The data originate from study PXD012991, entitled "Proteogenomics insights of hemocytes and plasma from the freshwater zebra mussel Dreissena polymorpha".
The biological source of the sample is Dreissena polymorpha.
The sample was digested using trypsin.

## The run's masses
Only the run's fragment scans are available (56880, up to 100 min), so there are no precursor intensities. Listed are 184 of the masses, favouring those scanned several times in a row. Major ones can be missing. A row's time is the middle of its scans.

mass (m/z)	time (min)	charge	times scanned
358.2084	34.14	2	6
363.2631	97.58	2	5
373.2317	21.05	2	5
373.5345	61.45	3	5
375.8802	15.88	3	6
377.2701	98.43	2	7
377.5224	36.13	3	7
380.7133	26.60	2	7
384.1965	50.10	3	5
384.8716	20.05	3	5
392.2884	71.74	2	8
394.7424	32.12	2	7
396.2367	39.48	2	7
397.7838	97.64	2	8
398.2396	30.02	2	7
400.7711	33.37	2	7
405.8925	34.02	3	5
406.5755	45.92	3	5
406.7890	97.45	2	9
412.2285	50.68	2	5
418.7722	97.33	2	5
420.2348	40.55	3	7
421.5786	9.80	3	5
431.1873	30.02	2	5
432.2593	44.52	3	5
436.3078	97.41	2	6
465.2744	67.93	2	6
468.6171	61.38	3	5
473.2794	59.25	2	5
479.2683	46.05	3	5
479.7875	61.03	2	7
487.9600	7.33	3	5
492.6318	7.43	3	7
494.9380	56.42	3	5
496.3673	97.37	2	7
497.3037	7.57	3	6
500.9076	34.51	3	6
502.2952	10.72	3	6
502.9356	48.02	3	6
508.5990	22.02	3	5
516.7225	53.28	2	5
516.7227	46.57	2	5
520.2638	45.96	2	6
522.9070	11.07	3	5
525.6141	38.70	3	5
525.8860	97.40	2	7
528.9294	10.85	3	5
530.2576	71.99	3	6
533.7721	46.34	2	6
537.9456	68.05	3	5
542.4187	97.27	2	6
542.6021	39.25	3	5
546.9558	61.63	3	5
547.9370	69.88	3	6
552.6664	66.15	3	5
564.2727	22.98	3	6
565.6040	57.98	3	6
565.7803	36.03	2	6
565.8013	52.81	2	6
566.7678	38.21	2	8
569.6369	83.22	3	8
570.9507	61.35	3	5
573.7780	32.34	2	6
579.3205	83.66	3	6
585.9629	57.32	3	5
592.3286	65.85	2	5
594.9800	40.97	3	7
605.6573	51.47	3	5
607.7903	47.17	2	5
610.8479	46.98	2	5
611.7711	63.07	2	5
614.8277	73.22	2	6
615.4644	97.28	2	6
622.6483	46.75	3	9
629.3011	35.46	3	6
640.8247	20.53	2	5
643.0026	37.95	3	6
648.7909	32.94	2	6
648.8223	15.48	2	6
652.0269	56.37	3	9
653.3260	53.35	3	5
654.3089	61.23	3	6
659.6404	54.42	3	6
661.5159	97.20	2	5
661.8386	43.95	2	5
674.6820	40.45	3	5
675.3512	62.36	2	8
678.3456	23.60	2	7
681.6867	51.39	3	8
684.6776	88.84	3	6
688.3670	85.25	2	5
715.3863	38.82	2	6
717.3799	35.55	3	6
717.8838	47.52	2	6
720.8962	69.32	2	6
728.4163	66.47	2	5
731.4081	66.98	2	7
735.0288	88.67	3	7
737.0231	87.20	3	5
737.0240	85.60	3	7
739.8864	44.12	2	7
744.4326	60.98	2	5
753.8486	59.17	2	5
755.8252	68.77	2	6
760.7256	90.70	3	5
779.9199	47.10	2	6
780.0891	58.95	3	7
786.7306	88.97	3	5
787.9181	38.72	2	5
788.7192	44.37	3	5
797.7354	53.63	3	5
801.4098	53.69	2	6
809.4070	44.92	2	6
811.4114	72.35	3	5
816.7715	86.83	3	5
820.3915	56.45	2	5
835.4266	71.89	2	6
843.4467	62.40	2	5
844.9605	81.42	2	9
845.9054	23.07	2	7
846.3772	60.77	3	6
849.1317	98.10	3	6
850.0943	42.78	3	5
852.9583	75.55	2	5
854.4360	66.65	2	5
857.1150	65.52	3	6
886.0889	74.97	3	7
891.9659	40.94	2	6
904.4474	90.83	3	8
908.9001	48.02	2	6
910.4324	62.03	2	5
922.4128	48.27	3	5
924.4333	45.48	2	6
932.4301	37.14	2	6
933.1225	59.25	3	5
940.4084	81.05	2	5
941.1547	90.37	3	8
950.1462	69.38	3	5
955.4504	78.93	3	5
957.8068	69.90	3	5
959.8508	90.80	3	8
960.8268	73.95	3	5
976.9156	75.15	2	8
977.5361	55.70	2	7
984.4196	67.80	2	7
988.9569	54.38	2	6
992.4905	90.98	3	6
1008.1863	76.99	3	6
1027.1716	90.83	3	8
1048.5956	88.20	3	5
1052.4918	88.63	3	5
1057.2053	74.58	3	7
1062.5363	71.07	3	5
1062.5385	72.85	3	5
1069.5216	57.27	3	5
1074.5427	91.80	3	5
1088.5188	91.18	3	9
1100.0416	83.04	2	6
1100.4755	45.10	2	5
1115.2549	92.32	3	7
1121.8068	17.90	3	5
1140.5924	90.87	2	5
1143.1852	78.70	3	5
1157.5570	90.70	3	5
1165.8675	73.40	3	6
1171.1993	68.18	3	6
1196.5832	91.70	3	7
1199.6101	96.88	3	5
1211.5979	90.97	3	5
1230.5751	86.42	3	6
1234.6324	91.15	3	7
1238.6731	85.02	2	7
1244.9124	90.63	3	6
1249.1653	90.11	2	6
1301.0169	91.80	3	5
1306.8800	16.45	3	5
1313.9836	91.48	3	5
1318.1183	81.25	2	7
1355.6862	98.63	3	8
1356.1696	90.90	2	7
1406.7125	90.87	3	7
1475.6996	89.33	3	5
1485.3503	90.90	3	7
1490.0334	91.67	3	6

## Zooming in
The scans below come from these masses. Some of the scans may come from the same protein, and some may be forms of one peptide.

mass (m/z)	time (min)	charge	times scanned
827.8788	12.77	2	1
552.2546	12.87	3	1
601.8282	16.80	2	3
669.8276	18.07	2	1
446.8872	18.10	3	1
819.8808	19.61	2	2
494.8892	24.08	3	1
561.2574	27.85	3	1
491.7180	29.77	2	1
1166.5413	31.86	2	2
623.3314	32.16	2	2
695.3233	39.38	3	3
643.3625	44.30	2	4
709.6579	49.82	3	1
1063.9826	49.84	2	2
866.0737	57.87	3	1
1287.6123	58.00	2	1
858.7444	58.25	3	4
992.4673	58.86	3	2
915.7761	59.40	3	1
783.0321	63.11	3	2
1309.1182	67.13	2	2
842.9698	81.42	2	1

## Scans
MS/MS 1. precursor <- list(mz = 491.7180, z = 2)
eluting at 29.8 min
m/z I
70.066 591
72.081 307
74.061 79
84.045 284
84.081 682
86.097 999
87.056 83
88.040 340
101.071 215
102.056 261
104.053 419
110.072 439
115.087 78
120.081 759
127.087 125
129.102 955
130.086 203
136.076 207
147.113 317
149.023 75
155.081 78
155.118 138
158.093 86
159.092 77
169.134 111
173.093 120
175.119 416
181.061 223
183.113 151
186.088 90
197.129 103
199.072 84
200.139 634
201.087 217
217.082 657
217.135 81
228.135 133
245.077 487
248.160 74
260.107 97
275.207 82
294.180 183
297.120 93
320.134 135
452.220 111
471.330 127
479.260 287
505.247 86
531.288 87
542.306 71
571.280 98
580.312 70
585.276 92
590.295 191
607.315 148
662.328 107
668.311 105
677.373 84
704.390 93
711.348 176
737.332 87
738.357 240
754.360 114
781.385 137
Labelled peaks:
147.113  y1 +K
294.180  y2 +F
479.260  y4 +GQ
607.315  y5 +Q
738.357  y6 +M
245.077  b2 +DE
129.102  y1-H2O
130.086  y1-NH3
590.295  y5-NH3
88.040  a1
217.082  a2
84.045  Imm-E-H2O
84.081  Imm-K-NH3
101.071  Imm-Q
102.056  Imm-E
104.053  Imm-M
120.081  Imm-F
Best hit: DEMQGQFK [very likely]
From: Myosin motor domain-containing protein (DPMN_026642, A0A9D4RDQ0)

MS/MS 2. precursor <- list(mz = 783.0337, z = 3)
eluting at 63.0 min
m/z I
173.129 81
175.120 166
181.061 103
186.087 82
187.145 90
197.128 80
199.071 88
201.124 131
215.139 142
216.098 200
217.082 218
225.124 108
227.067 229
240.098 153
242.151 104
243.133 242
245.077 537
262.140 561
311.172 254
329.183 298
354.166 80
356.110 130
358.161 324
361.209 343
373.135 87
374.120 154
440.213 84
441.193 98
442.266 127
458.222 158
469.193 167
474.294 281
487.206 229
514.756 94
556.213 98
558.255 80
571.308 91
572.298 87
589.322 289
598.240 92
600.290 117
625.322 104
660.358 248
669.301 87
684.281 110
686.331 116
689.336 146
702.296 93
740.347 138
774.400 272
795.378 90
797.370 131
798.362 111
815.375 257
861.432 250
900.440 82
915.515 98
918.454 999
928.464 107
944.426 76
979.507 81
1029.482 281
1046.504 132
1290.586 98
Labelled peaks:
262.140  y2 +DK
361.209  y3 +V
474.294  y4 +L
589.322  y5 +D
660.358  y6 +A
774.400  y7 +N
861.432  y8 +S
918.454  y9 +G
1046.504  y10 +Q
1290.586  y12 +DE
201.124  b2 +IS
329.183  b3 +Q
442.266  b4 +L
571.308  b5 +E
686.331  b6 +D
815.375  b7 +E
928.464  b8 +L
572.298  y5-NH3
900.440  y9-H2O
1029.482  y10-NH3
514.756  y10-H2O++
311.172  b3-H2O
797.370  b7-H2O
173.129  a2
186.087  internal QG
215.139  internal LE-CO
216.098  internal SQ
217.082  internal ED-CO
225.124  internal LE-H2O
227.067  internal ED-H2O
242.151  internal QL
243.133  internal LE
245.077  internal ED
356.110  internal EDE-H2O
358.161  internal LED
373.135  internal DEQ
374.120  internal EDE
458.222  internal SQLE
487.206  internal LEDE
Best hit: ISQLEDELEDEQGSNADLVDK [near certain]
From: Myosin motor domain-containing protein (DPMN_026642, A0A9D4RDQ0)

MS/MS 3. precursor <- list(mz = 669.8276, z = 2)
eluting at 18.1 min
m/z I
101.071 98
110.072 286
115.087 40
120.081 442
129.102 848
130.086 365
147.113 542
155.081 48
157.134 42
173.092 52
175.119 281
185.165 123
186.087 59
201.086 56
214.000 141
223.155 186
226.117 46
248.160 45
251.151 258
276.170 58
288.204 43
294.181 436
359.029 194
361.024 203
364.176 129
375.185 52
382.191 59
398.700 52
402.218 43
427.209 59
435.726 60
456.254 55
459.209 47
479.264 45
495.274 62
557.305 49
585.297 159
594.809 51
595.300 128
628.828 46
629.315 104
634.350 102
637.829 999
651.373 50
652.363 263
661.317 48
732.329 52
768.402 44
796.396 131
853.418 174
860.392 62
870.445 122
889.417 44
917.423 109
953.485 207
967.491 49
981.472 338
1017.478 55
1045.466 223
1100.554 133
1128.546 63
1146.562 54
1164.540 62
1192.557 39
Compared with scan 1, this peptide measures about 356.22 Da heavier. Shared peaks include scan 1's y1, y2 and y4.
Labelled peaks:
147.113  y1 +K
294.181  y2 +F
479.264  y4 +GQ
456.254  b4
585.297  b5 +E
732.329  b6 +M[Oxidation]
860.392  b7 +Q
917.423  b8 +G
459.209  b8++
1045.466  b9 +Q
1192.557  b10 +F
129.102  y1-H2O
130.086  y1-NH3
276.170  y2-H2O
796.396  b7-CH4SO
853.418  b8-CH4SO
981.472  b9-CH4SO
1128.546  b10-CH4SO
157.134  a2
557.305  a5
889.417  a8
1017.478  a9
1164.540  a10
637.829  precursor-CH4SO++
661.317  precursor-NH3++
101.071  Imm-Q
120.081  Imm-F
Best hit: LARDEM[Oxidation]QGQFK [near certain]
From: Myosin motor domain-containing protein (DPMN_026642, A0A9D4RDQ0)

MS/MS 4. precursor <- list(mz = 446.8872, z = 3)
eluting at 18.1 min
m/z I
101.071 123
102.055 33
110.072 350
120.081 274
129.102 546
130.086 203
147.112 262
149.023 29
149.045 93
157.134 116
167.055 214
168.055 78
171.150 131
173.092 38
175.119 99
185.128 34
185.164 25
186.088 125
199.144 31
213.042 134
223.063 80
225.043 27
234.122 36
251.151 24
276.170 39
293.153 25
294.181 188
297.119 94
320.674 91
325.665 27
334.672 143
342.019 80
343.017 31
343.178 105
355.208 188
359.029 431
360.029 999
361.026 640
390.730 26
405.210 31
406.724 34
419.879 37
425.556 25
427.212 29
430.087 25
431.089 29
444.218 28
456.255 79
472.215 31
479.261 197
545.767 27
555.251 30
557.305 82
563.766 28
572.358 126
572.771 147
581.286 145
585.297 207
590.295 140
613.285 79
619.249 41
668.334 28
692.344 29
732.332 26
The same neutral mass as scan 3, in a different charge state and at about the same time. The peaks in common include that scan's b4, b5, b6, y1, y2 and y4.
Labelled peaks:
147.112  y1 +K
294.181  y2 +F
479.261  y4 +GQ
613.285  y10++
185.128  b2 +LA
456.255  b4 +RD
585.297  b5 +E
293.153  b5++
732.332  b6 +M[Oxidation]
129.102  y1-H2O
130.086  y1-NH3
276.170  y2-H2O
405.210  y3-NH3
590.295  y5-NH3
581.286  y10-CH4SO++
668.334  b6-CH4SO
157.134  a2
557.305  a5
425.556  precursor-CH4SO+++
472.215  internal ARDE
101.071  Imm-Q
102.055  Imm-E
120.081  Imm-F
Best hit: LARDEM[Oxidation]QGQFK [near certain]
From: Myosin motor domain-containing protein (DPMN_026642, A0A9D4RDQ0)

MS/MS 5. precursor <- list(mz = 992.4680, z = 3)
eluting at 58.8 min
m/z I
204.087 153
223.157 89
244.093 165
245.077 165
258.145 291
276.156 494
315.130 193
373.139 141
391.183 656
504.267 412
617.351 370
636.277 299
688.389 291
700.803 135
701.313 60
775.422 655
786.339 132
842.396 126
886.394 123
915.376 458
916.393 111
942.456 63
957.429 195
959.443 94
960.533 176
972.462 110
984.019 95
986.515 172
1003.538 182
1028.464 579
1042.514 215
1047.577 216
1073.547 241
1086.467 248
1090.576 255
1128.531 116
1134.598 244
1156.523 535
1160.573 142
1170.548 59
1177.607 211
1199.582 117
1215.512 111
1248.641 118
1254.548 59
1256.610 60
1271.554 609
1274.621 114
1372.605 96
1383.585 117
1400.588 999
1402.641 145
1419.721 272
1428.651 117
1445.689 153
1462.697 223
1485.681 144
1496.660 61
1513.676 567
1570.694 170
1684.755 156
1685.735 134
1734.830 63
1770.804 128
Labelled peaks:
276.156  y2 +EK
391.183  y3 +D
504.267  y4 +L
617.351  y5 +L
688.389  y6 +A
775.422  y7 +S
1003.538  y9 +GK[Carbamyl]
1090.576  y10 +S
1177.607  y11 +S
315.130  b3 +NAE
786.339  b7
915.376  b8 +E
1028.464  b9 +L
1156.523  b10 +Q
1271.554  b11 +D
636.277  b11++
1400.588  b12 +E
700.803  b12++
1513.676  b13 +I
1570.694  b14 +G
1684.755  b15 +N
258.145  y2-H2O
986.515  y9-NH3
1073.547  y10-NH3
1160.573  y11-NH3
1274.621  y12-NH3
1445.689  y14-NH3
1496.660  b13-NH3
1128.531  a10
1372.605  a12
1485.681  a13
244.093  internal QD
245.077  internal DE
Best hit: NAEAERDELQDEIGNNSSGK[Carbamyl]SALLDEK [very likely]
From: Myosin motor domain-containing protein (DPMN_026642, A0A9D4RDQ0)

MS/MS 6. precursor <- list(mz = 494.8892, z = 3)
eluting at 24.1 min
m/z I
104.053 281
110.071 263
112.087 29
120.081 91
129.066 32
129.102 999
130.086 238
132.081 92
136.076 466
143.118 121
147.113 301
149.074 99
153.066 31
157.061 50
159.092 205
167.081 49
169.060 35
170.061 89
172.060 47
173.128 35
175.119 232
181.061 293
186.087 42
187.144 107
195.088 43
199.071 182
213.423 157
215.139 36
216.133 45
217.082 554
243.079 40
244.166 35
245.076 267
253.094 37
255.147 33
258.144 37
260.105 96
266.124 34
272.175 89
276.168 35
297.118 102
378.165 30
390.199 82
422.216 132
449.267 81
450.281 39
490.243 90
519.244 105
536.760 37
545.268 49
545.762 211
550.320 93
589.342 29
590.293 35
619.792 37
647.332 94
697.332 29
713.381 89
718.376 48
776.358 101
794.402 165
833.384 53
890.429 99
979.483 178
Against scan 1, the neutral mass is about 500.22 Da heavier. The peaks in common include scan 1's b2 and y1. Shifted by that mass: that scan's y2 to 794.402 (y6 here), y4 to 979.483 (y8 here).
Labelled peaks:
147.113  y1 +K
390.199  y3 +NE
519.244  y4 +E
647.332  y5 +K
794.402  y6 +F
979.483  y8 +GQ
490.243  y8++
619.792  y10++ +MQ
245.076  b2 +DE
129.102  y1-H2O
130.086  y1-NH3
258.144  y2-H2O
545.268  y9-H2O++
545.762  y9-NH3++
217.082  a2
104.053  Imm-M
120.081  Imm-F
Best hit: DEMQGQFKENEK [near certain]
From: Myosin motor domain-containing protein (DPMN_026642, A0A9D4RDQ0)

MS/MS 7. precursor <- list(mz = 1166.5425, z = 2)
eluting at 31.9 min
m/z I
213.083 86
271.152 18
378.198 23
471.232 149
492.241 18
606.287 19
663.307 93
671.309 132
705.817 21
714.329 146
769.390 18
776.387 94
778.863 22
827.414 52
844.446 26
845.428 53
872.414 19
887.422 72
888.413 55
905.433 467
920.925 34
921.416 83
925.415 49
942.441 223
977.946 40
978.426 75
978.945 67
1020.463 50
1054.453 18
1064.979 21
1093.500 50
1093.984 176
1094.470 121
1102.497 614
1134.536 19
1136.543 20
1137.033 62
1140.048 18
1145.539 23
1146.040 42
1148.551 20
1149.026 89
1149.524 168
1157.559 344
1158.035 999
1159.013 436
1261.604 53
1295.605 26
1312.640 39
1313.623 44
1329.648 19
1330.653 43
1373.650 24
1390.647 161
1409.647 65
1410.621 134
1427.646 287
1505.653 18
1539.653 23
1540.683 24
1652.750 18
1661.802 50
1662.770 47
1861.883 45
Labelled peaks:
378.198  y4
492.241  y5 +N
606.287  y6 +N
663.307  y7 +G
776.387  y8 +I
905.433  y9 +E
1020.463  y10 +D
1261.604  y12 +LQ
1390.647  y13 +E
271.152  b2 +RN
471.232  b4 +AE
671.309  b6 +AE
827.414  b7 +R
942.441  b8 +D
1312.640  b11 +ELQ
1427.646  b12 +D
714.329  b12++
920.925  b16++
977.946  b17++ +N
1064.979  b19++ +SS
1093.500  b20++ +G
887.422  y9-H2O
888.413  y9-NH3
925.415  b8-NH3
1054.453  b9-NH3
1295.605  b11-NH3
1409.647  b12-H2O
1410.621  b12-NH3
705.817  b12-NH3++
1539.653  b13-NH3
1652.750  b14-NH3
1158.035  precursor-NH3++
Best hit: RNAEAERDELQDEIGNNSSGK [near certain]
From: Myosin motor domain-containing protein (DPMN_026642, A0A9D4RDQ0)

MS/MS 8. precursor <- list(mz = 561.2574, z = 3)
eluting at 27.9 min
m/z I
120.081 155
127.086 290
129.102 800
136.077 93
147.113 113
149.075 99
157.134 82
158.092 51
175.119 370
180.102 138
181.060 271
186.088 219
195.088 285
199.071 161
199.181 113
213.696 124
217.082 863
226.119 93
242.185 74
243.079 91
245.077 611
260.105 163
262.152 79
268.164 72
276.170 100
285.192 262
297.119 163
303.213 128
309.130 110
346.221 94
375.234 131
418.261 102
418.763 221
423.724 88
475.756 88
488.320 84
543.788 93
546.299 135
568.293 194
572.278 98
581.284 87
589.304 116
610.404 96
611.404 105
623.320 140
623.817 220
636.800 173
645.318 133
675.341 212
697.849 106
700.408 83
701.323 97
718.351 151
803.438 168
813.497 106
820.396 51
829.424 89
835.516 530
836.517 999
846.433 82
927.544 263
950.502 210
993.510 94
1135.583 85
Labelled peaks: nothing assigned
Best hit: unassigned

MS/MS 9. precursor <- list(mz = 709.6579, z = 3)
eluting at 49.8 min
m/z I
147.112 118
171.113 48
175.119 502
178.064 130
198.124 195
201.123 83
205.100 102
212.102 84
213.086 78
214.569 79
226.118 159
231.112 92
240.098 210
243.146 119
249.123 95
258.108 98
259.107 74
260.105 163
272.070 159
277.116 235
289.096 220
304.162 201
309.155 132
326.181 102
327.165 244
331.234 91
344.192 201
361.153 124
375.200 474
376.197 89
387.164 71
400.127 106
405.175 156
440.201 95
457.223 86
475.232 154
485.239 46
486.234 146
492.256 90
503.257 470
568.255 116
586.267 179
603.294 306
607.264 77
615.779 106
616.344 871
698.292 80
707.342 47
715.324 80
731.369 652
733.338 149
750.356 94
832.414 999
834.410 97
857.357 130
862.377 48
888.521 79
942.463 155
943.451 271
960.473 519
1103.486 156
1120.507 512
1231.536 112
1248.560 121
Labelled peaks:
175.119  y1 +R
304.162  y2 +E
375.200  y3 +A
503.257  y4 +Q
616.344  y5 +L
731.369  y6 +D
832.414  y7 +T
960.473  y8 +Q
1120.507  y9 +C[Carbamidomethyl]
1248.560  y10 +Q
243.146  b2 +[Carbamyl]-KA
344.192  b3 +T
475.232  b4 +M
603.294  b5 +Q
750.356  b6 +F
440.201  b7++ +E
485.239  y4-H2O
486.234  y4-NH3
942.463  y8-H2O
943.451  y8-NH3
1103.486  y9-NH3
1231.536  y10-NH3
615.779  y10-H2O++
226.118  b2-NH3
326.181  b3-H2O
327.165  b3-NH3
457.223  b4-H2O
586.267  b5-NH3
733.338  b6-NH3
862.377  b7-NH3
240.098  internal EQ-H2O
249.123  internal FE-CO
258.108  internal EQ
259.107  internal FE-H2O
260.105  internal MQ
277.116  internal FE
289.096  internal QC[Carbamidomethyl]
361.153  internal TMQ
387.164  internal QFE-H2O
405.175  internal QFE
Best hit: [Carbamyl]-KATMQFEQC[Carbamidomethyl]QTDLQAER [toss-up]; or K[Carbamyl]ATMQFEQC[Carbamidomethyl]QTDLQAER [long shot]
Localization is not certain.
From: Myosin motor domain-containing protein (DPMN_026642, A0A9D4RDQ0)

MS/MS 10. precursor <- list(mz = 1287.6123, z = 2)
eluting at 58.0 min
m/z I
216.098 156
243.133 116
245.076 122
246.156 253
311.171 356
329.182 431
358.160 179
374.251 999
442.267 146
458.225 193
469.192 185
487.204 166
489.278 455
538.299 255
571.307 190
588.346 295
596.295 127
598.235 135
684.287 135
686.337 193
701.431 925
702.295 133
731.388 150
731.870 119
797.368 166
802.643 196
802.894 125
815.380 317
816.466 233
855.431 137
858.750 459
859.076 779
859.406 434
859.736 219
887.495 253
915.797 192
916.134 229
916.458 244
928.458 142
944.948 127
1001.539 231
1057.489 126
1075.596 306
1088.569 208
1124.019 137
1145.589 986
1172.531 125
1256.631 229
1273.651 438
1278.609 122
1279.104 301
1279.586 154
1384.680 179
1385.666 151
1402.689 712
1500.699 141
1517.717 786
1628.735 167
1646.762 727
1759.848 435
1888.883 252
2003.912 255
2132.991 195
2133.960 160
Relative to scan 2, the neutral mass is about 227.13 Da heavier. The peaks in common include that scan's b3, b4, b5, b6, b7 and b8. Shifted by that mass: scan 2's y2 to 489.278 (y4 here), y3 to 588.346 (y5 here), y4 to 701.431 (y6 here), y5 to 816.466 (y7 here), y6 to 887.495 (y8 here).
Labelled peaks:
246.156  y2 +AR
374.251  y3 +K
489.278  y4 +D
588.346  y5 +V
701.431  y6 +L
816.466  y7 +D
887.495  y8 +A
1001.539  y9 +N
1088.569  y10 +S
1145.589  y11 +G
1273.651  y12 +Q
1402.689  y13 +E
1517.717  y14 +D
1646.762  y15 +E
1759.848  y16 +L
1888.883  y17 +E
944.948  y17++
2003.912  y18 +D
329.182  b3 +ISQ
442.267  b4 +L
571.307  b5 +E
686.337  b6 +D
815.380  b7 +E
928.458  b8 +L
1172.531  b10 +ED
1256.631  y12-NH3
1384.680  y13-H2O
1385.666  y13-NH3
1500.699  y14-NH3
311.171  b3-H2O
797.368  b7-H2O
1278.609  precursor-H2O++
1279.104  precursor-NH3++
216.098  internal SQ
243.133  internal LE
245.076  internal ED
358.160  internal LED
458.225  internal SQLE
487.204  internal LEDE
Best hit: ISQLEDELEDEQGSNADLVDKAR [near certain]
From: Myosin motor domain-containing protein (DPMN_026642, A0A9D4RDQ0)

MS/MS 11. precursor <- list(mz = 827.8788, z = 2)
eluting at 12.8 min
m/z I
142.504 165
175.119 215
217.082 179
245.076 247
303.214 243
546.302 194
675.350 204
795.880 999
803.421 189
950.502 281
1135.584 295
Labelled peaks:
175.119  y1 +R
303.214  y2 +K
546.302  y4 +NE
675.350  y5 +E
950.502  y7 +FK
1135.584  y9 +GQ
245.076  b2 +DE
217.082  a2
795.880  precursor-CH4SO++
Best hit: DEM[Oxidation]QGQFKENEKR [near certain]
From: Myosin motor domain-containing protein (DPMN_026642, A0A9D4RDQ0)

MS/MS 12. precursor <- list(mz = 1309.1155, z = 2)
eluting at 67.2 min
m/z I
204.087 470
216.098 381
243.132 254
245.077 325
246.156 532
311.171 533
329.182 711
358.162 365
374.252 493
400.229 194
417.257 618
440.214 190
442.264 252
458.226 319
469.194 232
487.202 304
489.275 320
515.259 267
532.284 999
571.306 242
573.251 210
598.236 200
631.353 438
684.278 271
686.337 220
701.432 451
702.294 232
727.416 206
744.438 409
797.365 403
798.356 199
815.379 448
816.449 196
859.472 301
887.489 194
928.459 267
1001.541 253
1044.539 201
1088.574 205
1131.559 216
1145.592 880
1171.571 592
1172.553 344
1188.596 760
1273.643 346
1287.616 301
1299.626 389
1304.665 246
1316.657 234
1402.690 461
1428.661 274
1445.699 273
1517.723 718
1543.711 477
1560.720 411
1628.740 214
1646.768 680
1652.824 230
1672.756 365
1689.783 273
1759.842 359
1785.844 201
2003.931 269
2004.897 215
Against scan 10, this peptide measures about 43.01 Da heavier. Recurring here: that scan's b3, b4, b5, b6, b7, b8 and y2. Shifted by that mass: that scan's y3 to 417.257, y4 to 532.284, y5 to 631.353, y6 to 744.438, y7 to 859.472.
Labelled peaks:
246.156  y2 +AR
417.257  y3 +K[Carbamyl]
532.284  y4 +D
631.353  y5 +V
744.438  y6 +L
859.472  y7 +D
1044.539  y9 +NA
1131.559  y10 +S
1188.596  y11 +G
1316.657  y12 +Q
1445.699  y13 +E
1560.720  y14 +D
1689.783  y15 +E
329.182  b3 +ISQ
442.264  b4 +L
571.306  b5 +E
686.337  b6 +D
815.379  b7 +E
928.459  b8 +L
400.229  y3-NH3
515.259  y4-NH3
727.416  y6-NH3
1171.571  y11-NH3
1299.626  y12-NH3
1428.661  y13-NH3
1543.711  y14-NH3
1672.756  y15-NH3
1785.844  y16-NH3
311.171  b3-H2O
797.365  b7-H2O
798.356  b7-NH3
216.098  internal SQ
243.132  internal LE
245.077  internal ED
358.162  internal LED
458.226  internal SQLE
487.202  internal LEDE
Best hit: ISQLEDELEDEQGSNADLVDK[Carbamyl]AR [very likely]
From: Myosin motor domain-containing protein (DPMN_026642, A0A9D4RDQ0)

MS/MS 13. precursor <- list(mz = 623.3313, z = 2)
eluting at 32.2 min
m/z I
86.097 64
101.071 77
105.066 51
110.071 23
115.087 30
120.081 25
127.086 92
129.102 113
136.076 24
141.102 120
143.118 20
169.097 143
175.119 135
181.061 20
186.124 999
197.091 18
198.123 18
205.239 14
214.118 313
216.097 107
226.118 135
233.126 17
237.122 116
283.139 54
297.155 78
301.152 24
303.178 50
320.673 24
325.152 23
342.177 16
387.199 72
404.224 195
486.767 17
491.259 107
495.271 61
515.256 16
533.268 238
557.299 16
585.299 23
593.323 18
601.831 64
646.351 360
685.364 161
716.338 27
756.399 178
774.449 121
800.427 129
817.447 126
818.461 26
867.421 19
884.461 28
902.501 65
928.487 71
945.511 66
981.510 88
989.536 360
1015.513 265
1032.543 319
Labelled peaks:
175.119  y1 +R
303.178  y2 +Q
404.224  y3 +T
533.268  y4 +E
646.351  y5 +L
817.447  y6 +K[Carbamyl]
945.511  y7 +Q
1032.543  y8 +S
214.118  b2 +NV
301.152  b3 +S
387.199  y3-NH3
515.256  y4-H2O
800.427  y6-NH3
928.487  y7-NH3
1015.513  y8-NH3
557.299  y9-H2O++
197.091  b2-NH3
283.139  b3-H2O
186.124  a2
216.097  internal SQ
86.097  Imm-L/I
101.071  Imm-Q
Best hit: NVSQK[Carbamyl]LETQR [very likely]
From: Myosin motor domain-containing protein (DPMN_026642, A0A9D4RDQ0)

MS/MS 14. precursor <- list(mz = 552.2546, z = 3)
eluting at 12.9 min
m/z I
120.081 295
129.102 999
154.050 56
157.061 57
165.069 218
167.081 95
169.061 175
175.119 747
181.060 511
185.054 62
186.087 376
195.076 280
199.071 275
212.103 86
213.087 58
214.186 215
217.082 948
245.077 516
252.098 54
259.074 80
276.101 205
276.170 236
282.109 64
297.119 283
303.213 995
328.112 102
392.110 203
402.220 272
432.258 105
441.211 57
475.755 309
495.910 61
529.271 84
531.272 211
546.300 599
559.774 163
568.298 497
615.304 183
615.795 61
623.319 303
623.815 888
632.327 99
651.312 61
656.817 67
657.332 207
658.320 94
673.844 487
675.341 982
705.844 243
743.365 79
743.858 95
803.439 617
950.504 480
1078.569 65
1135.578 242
Same neutral mass as scan 11, in a different charge state and at about the same time. Shared peaks include scan 11's b2, y1, y2, y4, y5, y7 and y9.
Labelled peaks:
175.119  y1 +R
303.213  y2 +K
432.258  y3 +E
546.300  y4 +N
675.341  y5 +E
803.439  y6 +K
402.220  y6++
950.504  y7 +F
475.755  y7++
1078.569  y8 +Q
1135.578  y9 +G
568.298  y9++
632.327  y10++ +Q
705.844  y11++ +M[Oxidation]
245.077  b2 +DE
392.110  b3 +M[Oxidation]
529.271  y4-NH3
657.332  y5-H2O
658.320  y5-NH3
531.272  y8-NH3++
623.319  y10-H2O++
623.815  y10-NH3++
673.844  y11-CH4SO++
328.112  b3-CH4SO
217.082  a2
186.087  internal QG
276.101  internal M[Oxidation]Q
276.170  internal FK
120.081  Imm-F
Best hit: DEM[Oxidation]QGQFKENEKR [near certain]
From: Myosin motor domain-containing protein (DPMN_026642, A0A9D4RDQ0)

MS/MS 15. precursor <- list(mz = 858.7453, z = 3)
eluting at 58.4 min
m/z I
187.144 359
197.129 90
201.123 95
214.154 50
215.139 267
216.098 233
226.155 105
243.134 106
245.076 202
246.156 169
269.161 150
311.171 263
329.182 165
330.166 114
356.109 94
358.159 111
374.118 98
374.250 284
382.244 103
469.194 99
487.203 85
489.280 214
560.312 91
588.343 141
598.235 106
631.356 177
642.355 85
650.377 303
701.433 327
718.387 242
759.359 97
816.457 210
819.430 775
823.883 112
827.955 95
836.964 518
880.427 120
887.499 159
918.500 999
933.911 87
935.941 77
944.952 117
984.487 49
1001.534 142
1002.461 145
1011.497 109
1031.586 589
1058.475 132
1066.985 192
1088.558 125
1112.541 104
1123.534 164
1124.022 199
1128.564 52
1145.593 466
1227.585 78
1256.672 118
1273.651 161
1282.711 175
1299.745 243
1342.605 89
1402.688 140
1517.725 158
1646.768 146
The same neutral mass as scan 10, at another charge and at about the same time. Recurring here: scan 10's y9, y10, y11, y12, y13, y14, y15 and y17++.
Labelled peaks:
246.156  y2 +AR
374.250  y3 +K
489.280  y4 +D
588.343  y5 +V
701.433  y6 +L
816.457  y7 +D
887.499  y8 +A
1001.534  y9 +N
1088.558  y10 +S
1145.593  y11 +G
1273.651  y12 +Q
1402.688  y13 +E
1517.725  y14 +D
759.359  y14++
1646.768  y15 +E
823.883  y15++
880.427  y16++ +L
944.952  y17++ +E
1002.461  y18++ +D
1066.985  y19++ +E
1123.534  y20++ +L
201.123  b2 +IS
329.182  b3 +Q
1128.564  y11-NH3
935.941  y17-H2O++
1058.475  y19-NH3++
311.171  b3-H2O
356.109  internal EDE-H2O
358.159  internal LED
374.118  internal EDE
487.203  internal LEDE
Best hit: ISQLEDELEDEQGSNADLVDKAR [near certain]
From: Myosin motor domain-containing protein (DPMN_026642, A0A9D4RDQ0)

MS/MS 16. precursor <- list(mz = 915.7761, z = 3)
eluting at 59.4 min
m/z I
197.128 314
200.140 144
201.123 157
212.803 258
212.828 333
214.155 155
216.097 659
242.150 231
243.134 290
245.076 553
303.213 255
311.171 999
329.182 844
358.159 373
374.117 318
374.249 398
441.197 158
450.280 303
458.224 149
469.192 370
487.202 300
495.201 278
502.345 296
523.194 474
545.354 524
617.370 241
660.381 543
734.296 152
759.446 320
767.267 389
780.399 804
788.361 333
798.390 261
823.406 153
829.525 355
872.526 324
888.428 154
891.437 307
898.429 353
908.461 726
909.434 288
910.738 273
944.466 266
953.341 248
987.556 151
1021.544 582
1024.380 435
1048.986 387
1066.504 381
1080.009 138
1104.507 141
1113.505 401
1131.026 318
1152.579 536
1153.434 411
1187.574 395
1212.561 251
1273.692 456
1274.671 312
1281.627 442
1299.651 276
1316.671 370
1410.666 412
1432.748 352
Labelled peaks: nothing assigned
Best hit: unidentified

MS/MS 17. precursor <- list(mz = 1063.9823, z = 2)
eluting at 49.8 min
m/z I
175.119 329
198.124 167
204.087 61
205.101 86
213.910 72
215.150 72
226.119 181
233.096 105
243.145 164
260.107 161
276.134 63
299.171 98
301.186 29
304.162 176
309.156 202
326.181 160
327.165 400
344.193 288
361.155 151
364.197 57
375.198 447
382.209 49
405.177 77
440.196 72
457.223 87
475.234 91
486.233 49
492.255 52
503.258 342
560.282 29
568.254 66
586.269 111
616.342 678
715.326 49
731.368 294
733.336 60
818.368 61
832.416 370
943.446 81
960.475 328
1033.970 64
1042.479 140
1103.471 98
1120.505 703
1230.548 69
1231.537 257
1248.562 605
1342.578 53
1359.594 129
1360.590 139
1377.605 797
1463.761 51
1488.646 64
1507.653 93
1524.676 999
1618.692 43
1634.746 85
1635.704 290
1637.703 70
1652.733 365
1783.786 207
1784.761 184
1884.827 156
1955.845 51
Labelled peaks:
175.119  y1 +R
304.162  y2 +E
375.198  y3 +A
503.258  y4 +Q
616.342  y5 +L
731.368  y6 +D
832.416  y7 +T
960.475  y8 +Q
1120.505  y9 +C[Carbamidomethyl]
1248.562  y10 +Q
1377.605  y11 +E
1524.676  y12 +F
1652.733  y13 +Q
1783.786  y14 +M
1884.827  y15 +T
1955.845  y16 +A
243.145  b2 +K[Carbamyl]A
344.193  b3 +T
475.234  b4 +M
486.233  y4-NH3
943.446  y8-NH3
1103.471  y9-NH3
1230.548  y10-H2O
1231.537  y10-NH3
1359.594  y11-H2O
1360.590  y11-NH3
1507.653  y12-NH3
1635.704  y13-NH3
226.119  b2-NH3
326.181  b3-H2O
327.165  b3-NH3
457.223  b4-H2O
586.269  b5-NH3
733.336  b6-NH3
215.150  a2
205.101  internal TM-CO
233.096  internal TM
260.107  internal MQ
276.134  internal QF
361.155  internal TMQ
405.177  internal QFE
Best hit: K[Carbamyl]ATMQFEQC[Carbamidomethyl]QTDLQAER [likely]; or [Carbamyl]-KATMQFEQC[Carbamidomethyl]QTDLQAER [long shot]
Localization is not certain.
From: Myosin motor domain-containing protein (DPMN_026642, A0A9D4RDQ0)

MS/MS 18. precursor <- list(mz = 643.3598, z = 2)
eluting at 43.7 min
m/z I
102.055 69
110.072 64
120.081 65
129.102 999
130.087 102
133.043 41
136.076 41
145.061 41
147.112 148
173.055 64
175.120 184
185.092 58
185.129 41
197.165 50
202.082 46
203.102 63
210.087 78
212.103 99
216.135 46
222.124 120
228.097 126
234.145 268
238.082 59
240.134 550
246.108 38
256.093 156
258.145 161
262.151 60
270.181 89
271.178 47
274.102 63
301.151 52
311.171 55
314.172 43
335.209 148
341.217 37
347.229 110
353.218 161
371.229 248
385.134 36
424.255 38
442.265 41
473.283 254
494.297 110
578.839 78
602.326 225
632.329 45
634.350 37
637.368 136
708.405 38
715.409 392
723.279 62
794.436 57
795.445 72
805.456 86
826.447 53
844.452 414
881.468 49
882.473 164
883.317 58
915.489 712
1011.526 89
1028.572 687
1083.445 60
Labelled peaks:
175.120  y1 +R
473.283  y4 +GQL
602.326  y5 +E
715.409  y6 +L
844.452  y7 +E
915.489  y8 +A
1028.572  y9 +L
578.839  y10++ +K
258.145  b2 +EK
371.229  b3 +L
442.265  b4 +A
271.178  y2-NH3
826.447  y7-H2O
240.134  b2-H2O
353.218  b3-H2O
424.255  b4-H2O
102.055  a1
634.350  precursor-H2O++
185.129  internal LA
314.172  internal LAE
Best hit: EKLAELEGQLR [near certain]
From: Myosin motor domain-containing protein (DPMN_026642, A0A9D4RDQ0)

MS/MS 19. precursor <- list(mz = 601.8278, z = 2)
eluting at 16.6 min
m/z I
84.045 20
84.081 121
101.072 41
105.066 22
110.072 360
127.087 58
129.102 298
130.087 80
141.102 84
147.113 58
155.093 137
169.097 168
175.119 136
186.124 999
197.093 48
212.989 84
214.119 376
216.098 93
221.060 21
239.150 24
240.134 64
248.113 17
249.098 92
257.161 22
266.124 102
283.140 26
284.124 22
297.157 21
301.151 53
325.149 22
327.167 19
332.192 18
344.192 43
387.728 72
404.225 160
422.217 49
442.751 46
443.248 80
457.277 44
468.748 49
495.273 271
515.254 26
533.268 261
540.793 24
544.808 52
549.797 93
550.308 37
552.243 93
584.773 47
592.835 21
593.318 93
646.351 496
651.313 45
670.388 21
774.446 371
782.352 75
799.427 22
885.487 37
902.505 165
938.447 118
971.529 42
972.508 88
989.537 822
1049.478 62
Against scan 13, the neutral mass is about 43.01 Da lighter. Recurring here: scan 13's b2, b3, y1, y3, y4 and y5. Moved by the same mass: scan 13's y6 to 774.446, y7 to 902.505, y8 to 989.537.
Labelled peaks:
175.119  y1 +R
404.225  y3 +TQ
533.268  y4 +E
646.351  y5 +L
774.446  y6 +K
387.728  y6++
902.505  y7 +Q
989.537  y8 +S
495.273  y8++
544.808  y9++ +V
214.119  b2 +NV
301.151  b3 +S
670.388  b6 +QKL
799.427  b7 +E
515.254  y4-H2O
442.751  y7-H2O++
971.529  y8-H2O
972.508  y8-NH3
197.093  b2-NH3
283.140  b3-H2O
284.124  b3-NH3
186.124  a2
593.318  precursor-NH3++
216.098  internal SQ
257.161  internal QK
344.192  internal SQK
457.277  internal SQKL
84.045  Imm-E-H2O
84.081  Imm-K-NH3
101.072  Imm-Q
Best hit: NVSQKLETQR [near certain]
From: Myosin motor domain-containing protein (DPMN_026642, A0A9D4RDQ0)

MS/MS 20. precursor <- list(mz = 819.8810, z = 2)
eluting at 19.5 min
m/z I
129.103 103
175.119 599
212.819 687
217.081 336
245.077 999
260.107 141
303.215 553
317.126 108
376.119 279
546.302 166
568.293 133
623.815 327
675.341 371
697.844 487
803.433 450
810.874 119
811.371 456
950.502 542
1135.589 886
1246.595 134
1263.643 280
Against scan 14, the neutral mass is about 15.99 Da lighter. Shared peaks include scan 14's y1, y2, y4, y5, y6, y7, y9 and y9++. Moved by the same mass, divided by the ion's charge: scan 14's b3 to 376.119, y11++ to 697.844.
Labelled peaks:
175.119  y1 +R
303.215  y2 +K
546.302  y4 +NE
675.341  y5 +E
803.433  y6 +K
950.502  y7 +F
1135.589  y9 +GQ
568.293  y9++
1263.643  y10 +Q
697.844  y11++ +M
245.077  b2 +DE
376.119  b3 +M
1246.595  y10-NH3
623.815  y10-NH3++
217.081  a2
810.874  precursor-H2O++
811.371  precursor-NH3++
260.107  internal MQ
317.126  internal MQG
Best hit: DEMQGQFKENEKR [near certain]
From: Myosin motor domain-containing protein (DPMN_026642, A0A9D4RDQ0)

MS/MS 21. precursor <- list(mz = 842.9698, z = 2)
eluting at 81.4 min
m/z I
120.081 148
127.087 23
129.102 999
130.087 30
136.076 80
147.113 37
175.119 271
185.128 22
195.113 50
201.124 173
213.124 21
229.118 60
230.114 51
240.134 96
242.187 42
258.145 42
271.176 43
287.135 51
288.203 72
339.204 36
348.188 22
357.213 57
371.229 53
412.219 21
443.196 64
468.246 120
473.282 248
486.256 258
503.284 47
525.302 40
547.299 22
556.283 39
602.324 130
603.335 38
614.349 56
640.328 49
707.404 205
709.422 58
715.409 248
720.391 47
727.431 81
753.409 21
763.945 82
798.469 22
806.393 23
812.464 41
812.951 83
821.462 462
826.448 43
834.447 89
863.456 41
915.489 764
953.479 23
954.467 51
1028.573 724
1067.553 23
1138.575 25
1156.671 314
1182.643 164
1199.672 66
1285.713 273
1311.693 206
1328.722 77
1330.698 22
Against scan 18, the neutral mass is about 399.22 Da heavier. Recurring here: that scan's y1, y4, y5, y6, y8 and y9.
Labelled peaks:
175.119  y1 +R
288.203  y2 +L
473.282  y4 +GQ
602.324  y5 +E
715.409  y6 +L
915.489  y8 +AE
1028.573  y9 +L
1199.672  y10 +K[Carbamyl]
1328.722  y11 +E
229.118  b2 +DL
357.213  b3 +K
486.256  b4 +E
271.176  y2-NH3
826.448  y7-H2O
1182.643  y10-NH3
1311.693  y11-NH3
720.391  y12-NH3++
339.204  b3-H2O
468.246  b4-H2O
640.328  b5-NH3
753.409  b6-NH3
201.124  a2
834.447  precursor-NH3++
185.128  internal LA
240.134  internal KE-H2O
242.187  internal LK
258.145  internal KE
371.229  internal LKE
Best hit: DLKEK[Carbamyl]LAELEGQLR [very likely]
From: Myosin motor domain-containing protein (DPMN_026642, A0A9D4RDQ0)

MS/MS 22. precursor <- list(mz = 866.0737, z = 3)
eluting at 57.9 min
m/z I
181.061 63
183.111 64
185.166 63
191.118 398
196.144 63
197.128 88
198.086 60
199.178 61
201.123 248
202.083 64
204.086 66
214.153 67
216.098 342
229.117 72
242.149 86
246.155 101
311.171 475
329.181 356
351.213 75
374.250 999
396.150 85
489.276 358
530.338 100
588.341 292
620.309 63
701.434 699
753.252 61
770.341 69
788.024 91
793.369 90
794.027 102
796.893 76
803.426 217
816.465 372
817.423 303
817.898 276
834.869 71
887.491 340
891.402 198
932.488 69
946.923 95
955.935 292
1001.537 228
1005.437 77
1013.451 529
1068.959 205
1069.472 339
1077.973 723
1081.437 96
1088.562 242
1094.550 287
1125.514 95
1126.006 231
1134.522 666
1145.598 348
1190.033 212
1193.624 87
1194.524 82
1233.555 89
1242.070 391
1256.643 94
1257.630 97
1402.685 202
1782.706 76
Compared with scan 15, the neutral mass is about 21.99 Da heavier. The peaks in common include scan 15's y5, y6, y7, y8, y9, y10, y11 and y13. Moved by the same mass, divided by the ion's charge: that scan's y14++ to 770.341, y15++ to 834.869, y16++ to 891.402, y17++ to 955.935, y18++ to 1013.451.
Labelled peaks:
246.155  y2 +AR
374.250  y3 +K
489.276  y4 +D
588.341  y5 +V
701.434  y6 +L
351.213  y6++
816.465  y7 +D
887.491  y8 +A
1001.537  y9 +N
1088.562  y10 +S
1145.598  y11 +G
1402.685  y13 +EQ
770.341  y14++ +D[Cation:Na]
834.869  y15++ +E
891.402  y16++ +L
955.935  y17++ +E
1013.451  y18++ +D
1077.973  y19++ +E
1134.522  y20++ +L
1242.070  y22++ +SQ
201.123  b2 +IS
329.181  b3 +Q
1194.524  b10
1256.643  y12-NH3
946.923  y17-H2O++
1068.959  y19-H2O++
1069.472  y19-NH3++
1125.514  y20-H2O++
1126.006  y20-NH3++
1190.033  y21-NH3++
1233.555  y22-NH3++
183.111  b2-H2O
311.171  b3-H2O
198.086  internal SQ-H2O
202.083  internal SN
214.153  internal QL-CO
216.098  internal SQ
229.117  internal DL
242.149  internal QL
Best hit: ISQLEDELEDEQGSNADLVDKAR, carrying a sodium ion in place of a proton (+21.982 Da) at an undetermined site [very likely]
From: Myosin motor domain-containing protein (DPMN_026642, A0A9D4RDQ0)

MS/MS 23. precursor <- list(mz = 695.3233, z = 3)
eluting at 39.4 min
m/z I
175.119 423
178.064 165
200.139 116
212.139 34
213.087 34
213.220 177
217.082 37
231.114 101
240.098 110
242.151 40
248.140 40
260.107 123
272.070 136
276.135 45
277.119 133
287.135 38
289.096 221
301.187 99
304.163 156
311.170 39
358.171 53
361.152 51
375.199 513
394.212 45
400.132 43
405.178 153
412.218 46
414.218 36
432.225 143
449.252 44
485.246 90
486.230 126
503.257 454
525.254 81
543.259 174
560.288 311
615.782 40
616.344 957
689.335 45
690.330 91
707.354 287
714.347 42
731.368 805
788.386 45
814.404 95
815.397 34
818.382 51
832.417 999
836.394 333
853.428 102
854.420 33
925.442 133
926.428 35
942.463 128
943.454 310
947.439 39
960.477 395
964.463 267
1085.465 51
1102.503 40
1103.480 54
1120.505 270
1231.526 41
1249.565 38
Labelled peaks:
175.119  y1 +R
304.163  y2 +E
375.199  y3 +A
503.257  y4 +Q
616.344  y5 +L
731.368  y6 +D
832.417  y7 +T
960.477  y8 +Q
1120.505  y9 +C[Carbamidomethyl]
200.139  b2 +KA
301.187  b3 +T
432.225  b4 +M
560.288  b5 +Q
707.354  b6 +F
836.394  b7 +E
964.463  b8 +Q
287.135  y2-NH3
358.171  y3-NH3
485.246  y4-H2O
486.230  y4-NH3
714.347  y6-NH3
814.404  y7-H2O
815.397  y7-NH3
942.463  y8-H2O
943.454  y8-NH3
1102.503  y9-H2O
1103.480  y9-NH3
615.782  y10-H2O++
414.218  b4-H2O
543.259  b5-NH3
690.330  b6-NH3
818.382  b7-H2O
217.082  internal TD
242.151  internal LQ
248.140  internal QF-CO
260.107  internal MQ
276.135  internal QF
277.119  internal FE
289.096  internal QC[Carbamidomethyl]
361.152  internal TMQ
405.178  internal QFE
Best hit: KATMQFEQC[Carbamidomethyl]QTDLQAER [near certain]
From: Myosin motor domain-containing protein (DPMN_026642, A0A9D4RDQ0)

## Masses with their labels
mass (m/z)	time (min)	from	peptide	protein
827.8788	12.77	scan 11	DEM[Oxidation]QGQFKENEKR	Myosin motor domain-containing protein (A0A9D4RDQ0)
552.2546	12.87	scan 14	DEM[Oxidation]QGQFKENEKR	Myosin motor domain-containing protein (A0A9D4RDQ0)
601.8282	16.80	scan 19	NVSQKLETQR	Myosin motor domain-containing protein (A0A9D4RDQ0)
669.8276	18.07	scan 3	LARDEM[Oxidation]QGQFK	Myosin motor domain-containing protein (A0A9D4RDQ0)
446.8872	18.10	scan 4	LARDEM[Oxidation]QGQFK	Myosin motor domain-containing protein (A0A9D4RDQ0)
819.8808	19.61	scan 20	DEMQGQFKENEKR	Myosin motor domain-containing protein (A0A9D4RDQ0)
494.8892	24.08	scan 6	DEMQGQFKENEK	Myosin motor domain-containing protein (A0A9D4RDQ0)
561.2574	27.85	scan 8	no label	-
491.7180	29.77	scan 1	DEMQGQFK	Myosin motor domain-containing protein (A0A9D4RDQ0)
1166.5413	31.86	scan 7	RNAEAERDELQDEIGNNSSGK	Myosin motor domain-containing protein (A0A9D4RDQ0)
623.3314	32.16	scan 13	NVSQK[Carbamyl]LETQR	Myosin motor domain-containing protein (A0A9D4RDQ0)
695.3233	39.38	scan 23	KATMQFEQC[Carbamidomethyl]QTDLQAER	Myosin motor domain-containing protein (A0A9D4RDQ0)
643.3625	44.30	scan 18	EKLAELEGQLR	Myosin motor domain-containing protein (A0A9D4RDQ0)
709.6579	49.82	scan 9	[Carbamyl]-KATMQFEQC[Carbamidomethyl]QTDLQAER (site uncertain)	Myosin motor domain-containing protein (A0A9D4RDQ0)
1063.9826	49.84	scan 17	K[Carbamyl]ATMQFEQC[Carbamidomethyl]QTDLQAER (site uncertain)	Myosin motor domain-containing protein (A0A9D4RDQ0)
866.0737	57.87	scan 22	ISQLEDELEDEQGSNADLVDKAR with a sodium ion in place of a proton (+21.982 Da); the site is not settled	Myosin motor domain-containing protein (A0A9D4RDQ0)
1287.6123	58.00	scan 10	ISQLEDELEDEQGSNADLVDKAR	Myosin motor domain-containing protein (A0A9D4RDQ0)
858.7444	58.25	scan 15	ISQLEDELEDEQGSNADLVDKAR	Myosin motor domain-containing protein (A0A9D4RDQ0)
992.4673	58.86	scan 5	NAEAERDELQDEIGNNSSGK[Carbamyl]SALLDEK	Myosin motor domain-containing protein (A0A9D4RDQ0)
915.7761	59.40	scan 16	no label	-
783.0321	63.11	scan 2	ISQLEDELEDEQGSNADLVDK	Myosin motor domain-containing protein (A0A9D4RDQ0)
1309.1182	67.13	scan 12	ISQLEDELEDEQGSNADLVDK[Carbamyl]AR	Myosin motor domain-containing protein (A0A9D4RDQ0)
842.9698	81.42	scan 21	DLKEK[Carbamyl]LAELEGQLR	Myosin motor domain-containing protein (A0A9D4RDQ0)

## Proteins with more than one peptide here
- Scans 1, 2, 3, 4, 5, 6, 7, 9, 10, 11, 12, 13, 14, 15, 17, 18, 19, 20, 21, 22 and 23: 12 peptides of Myosin motor domain-containing protein (DPMN_026642, A0A9D4RDQ0). These scans cover residues 1559-1574, 1597-1624, 1631-1680 and 1689-1702 of its 1856 residues.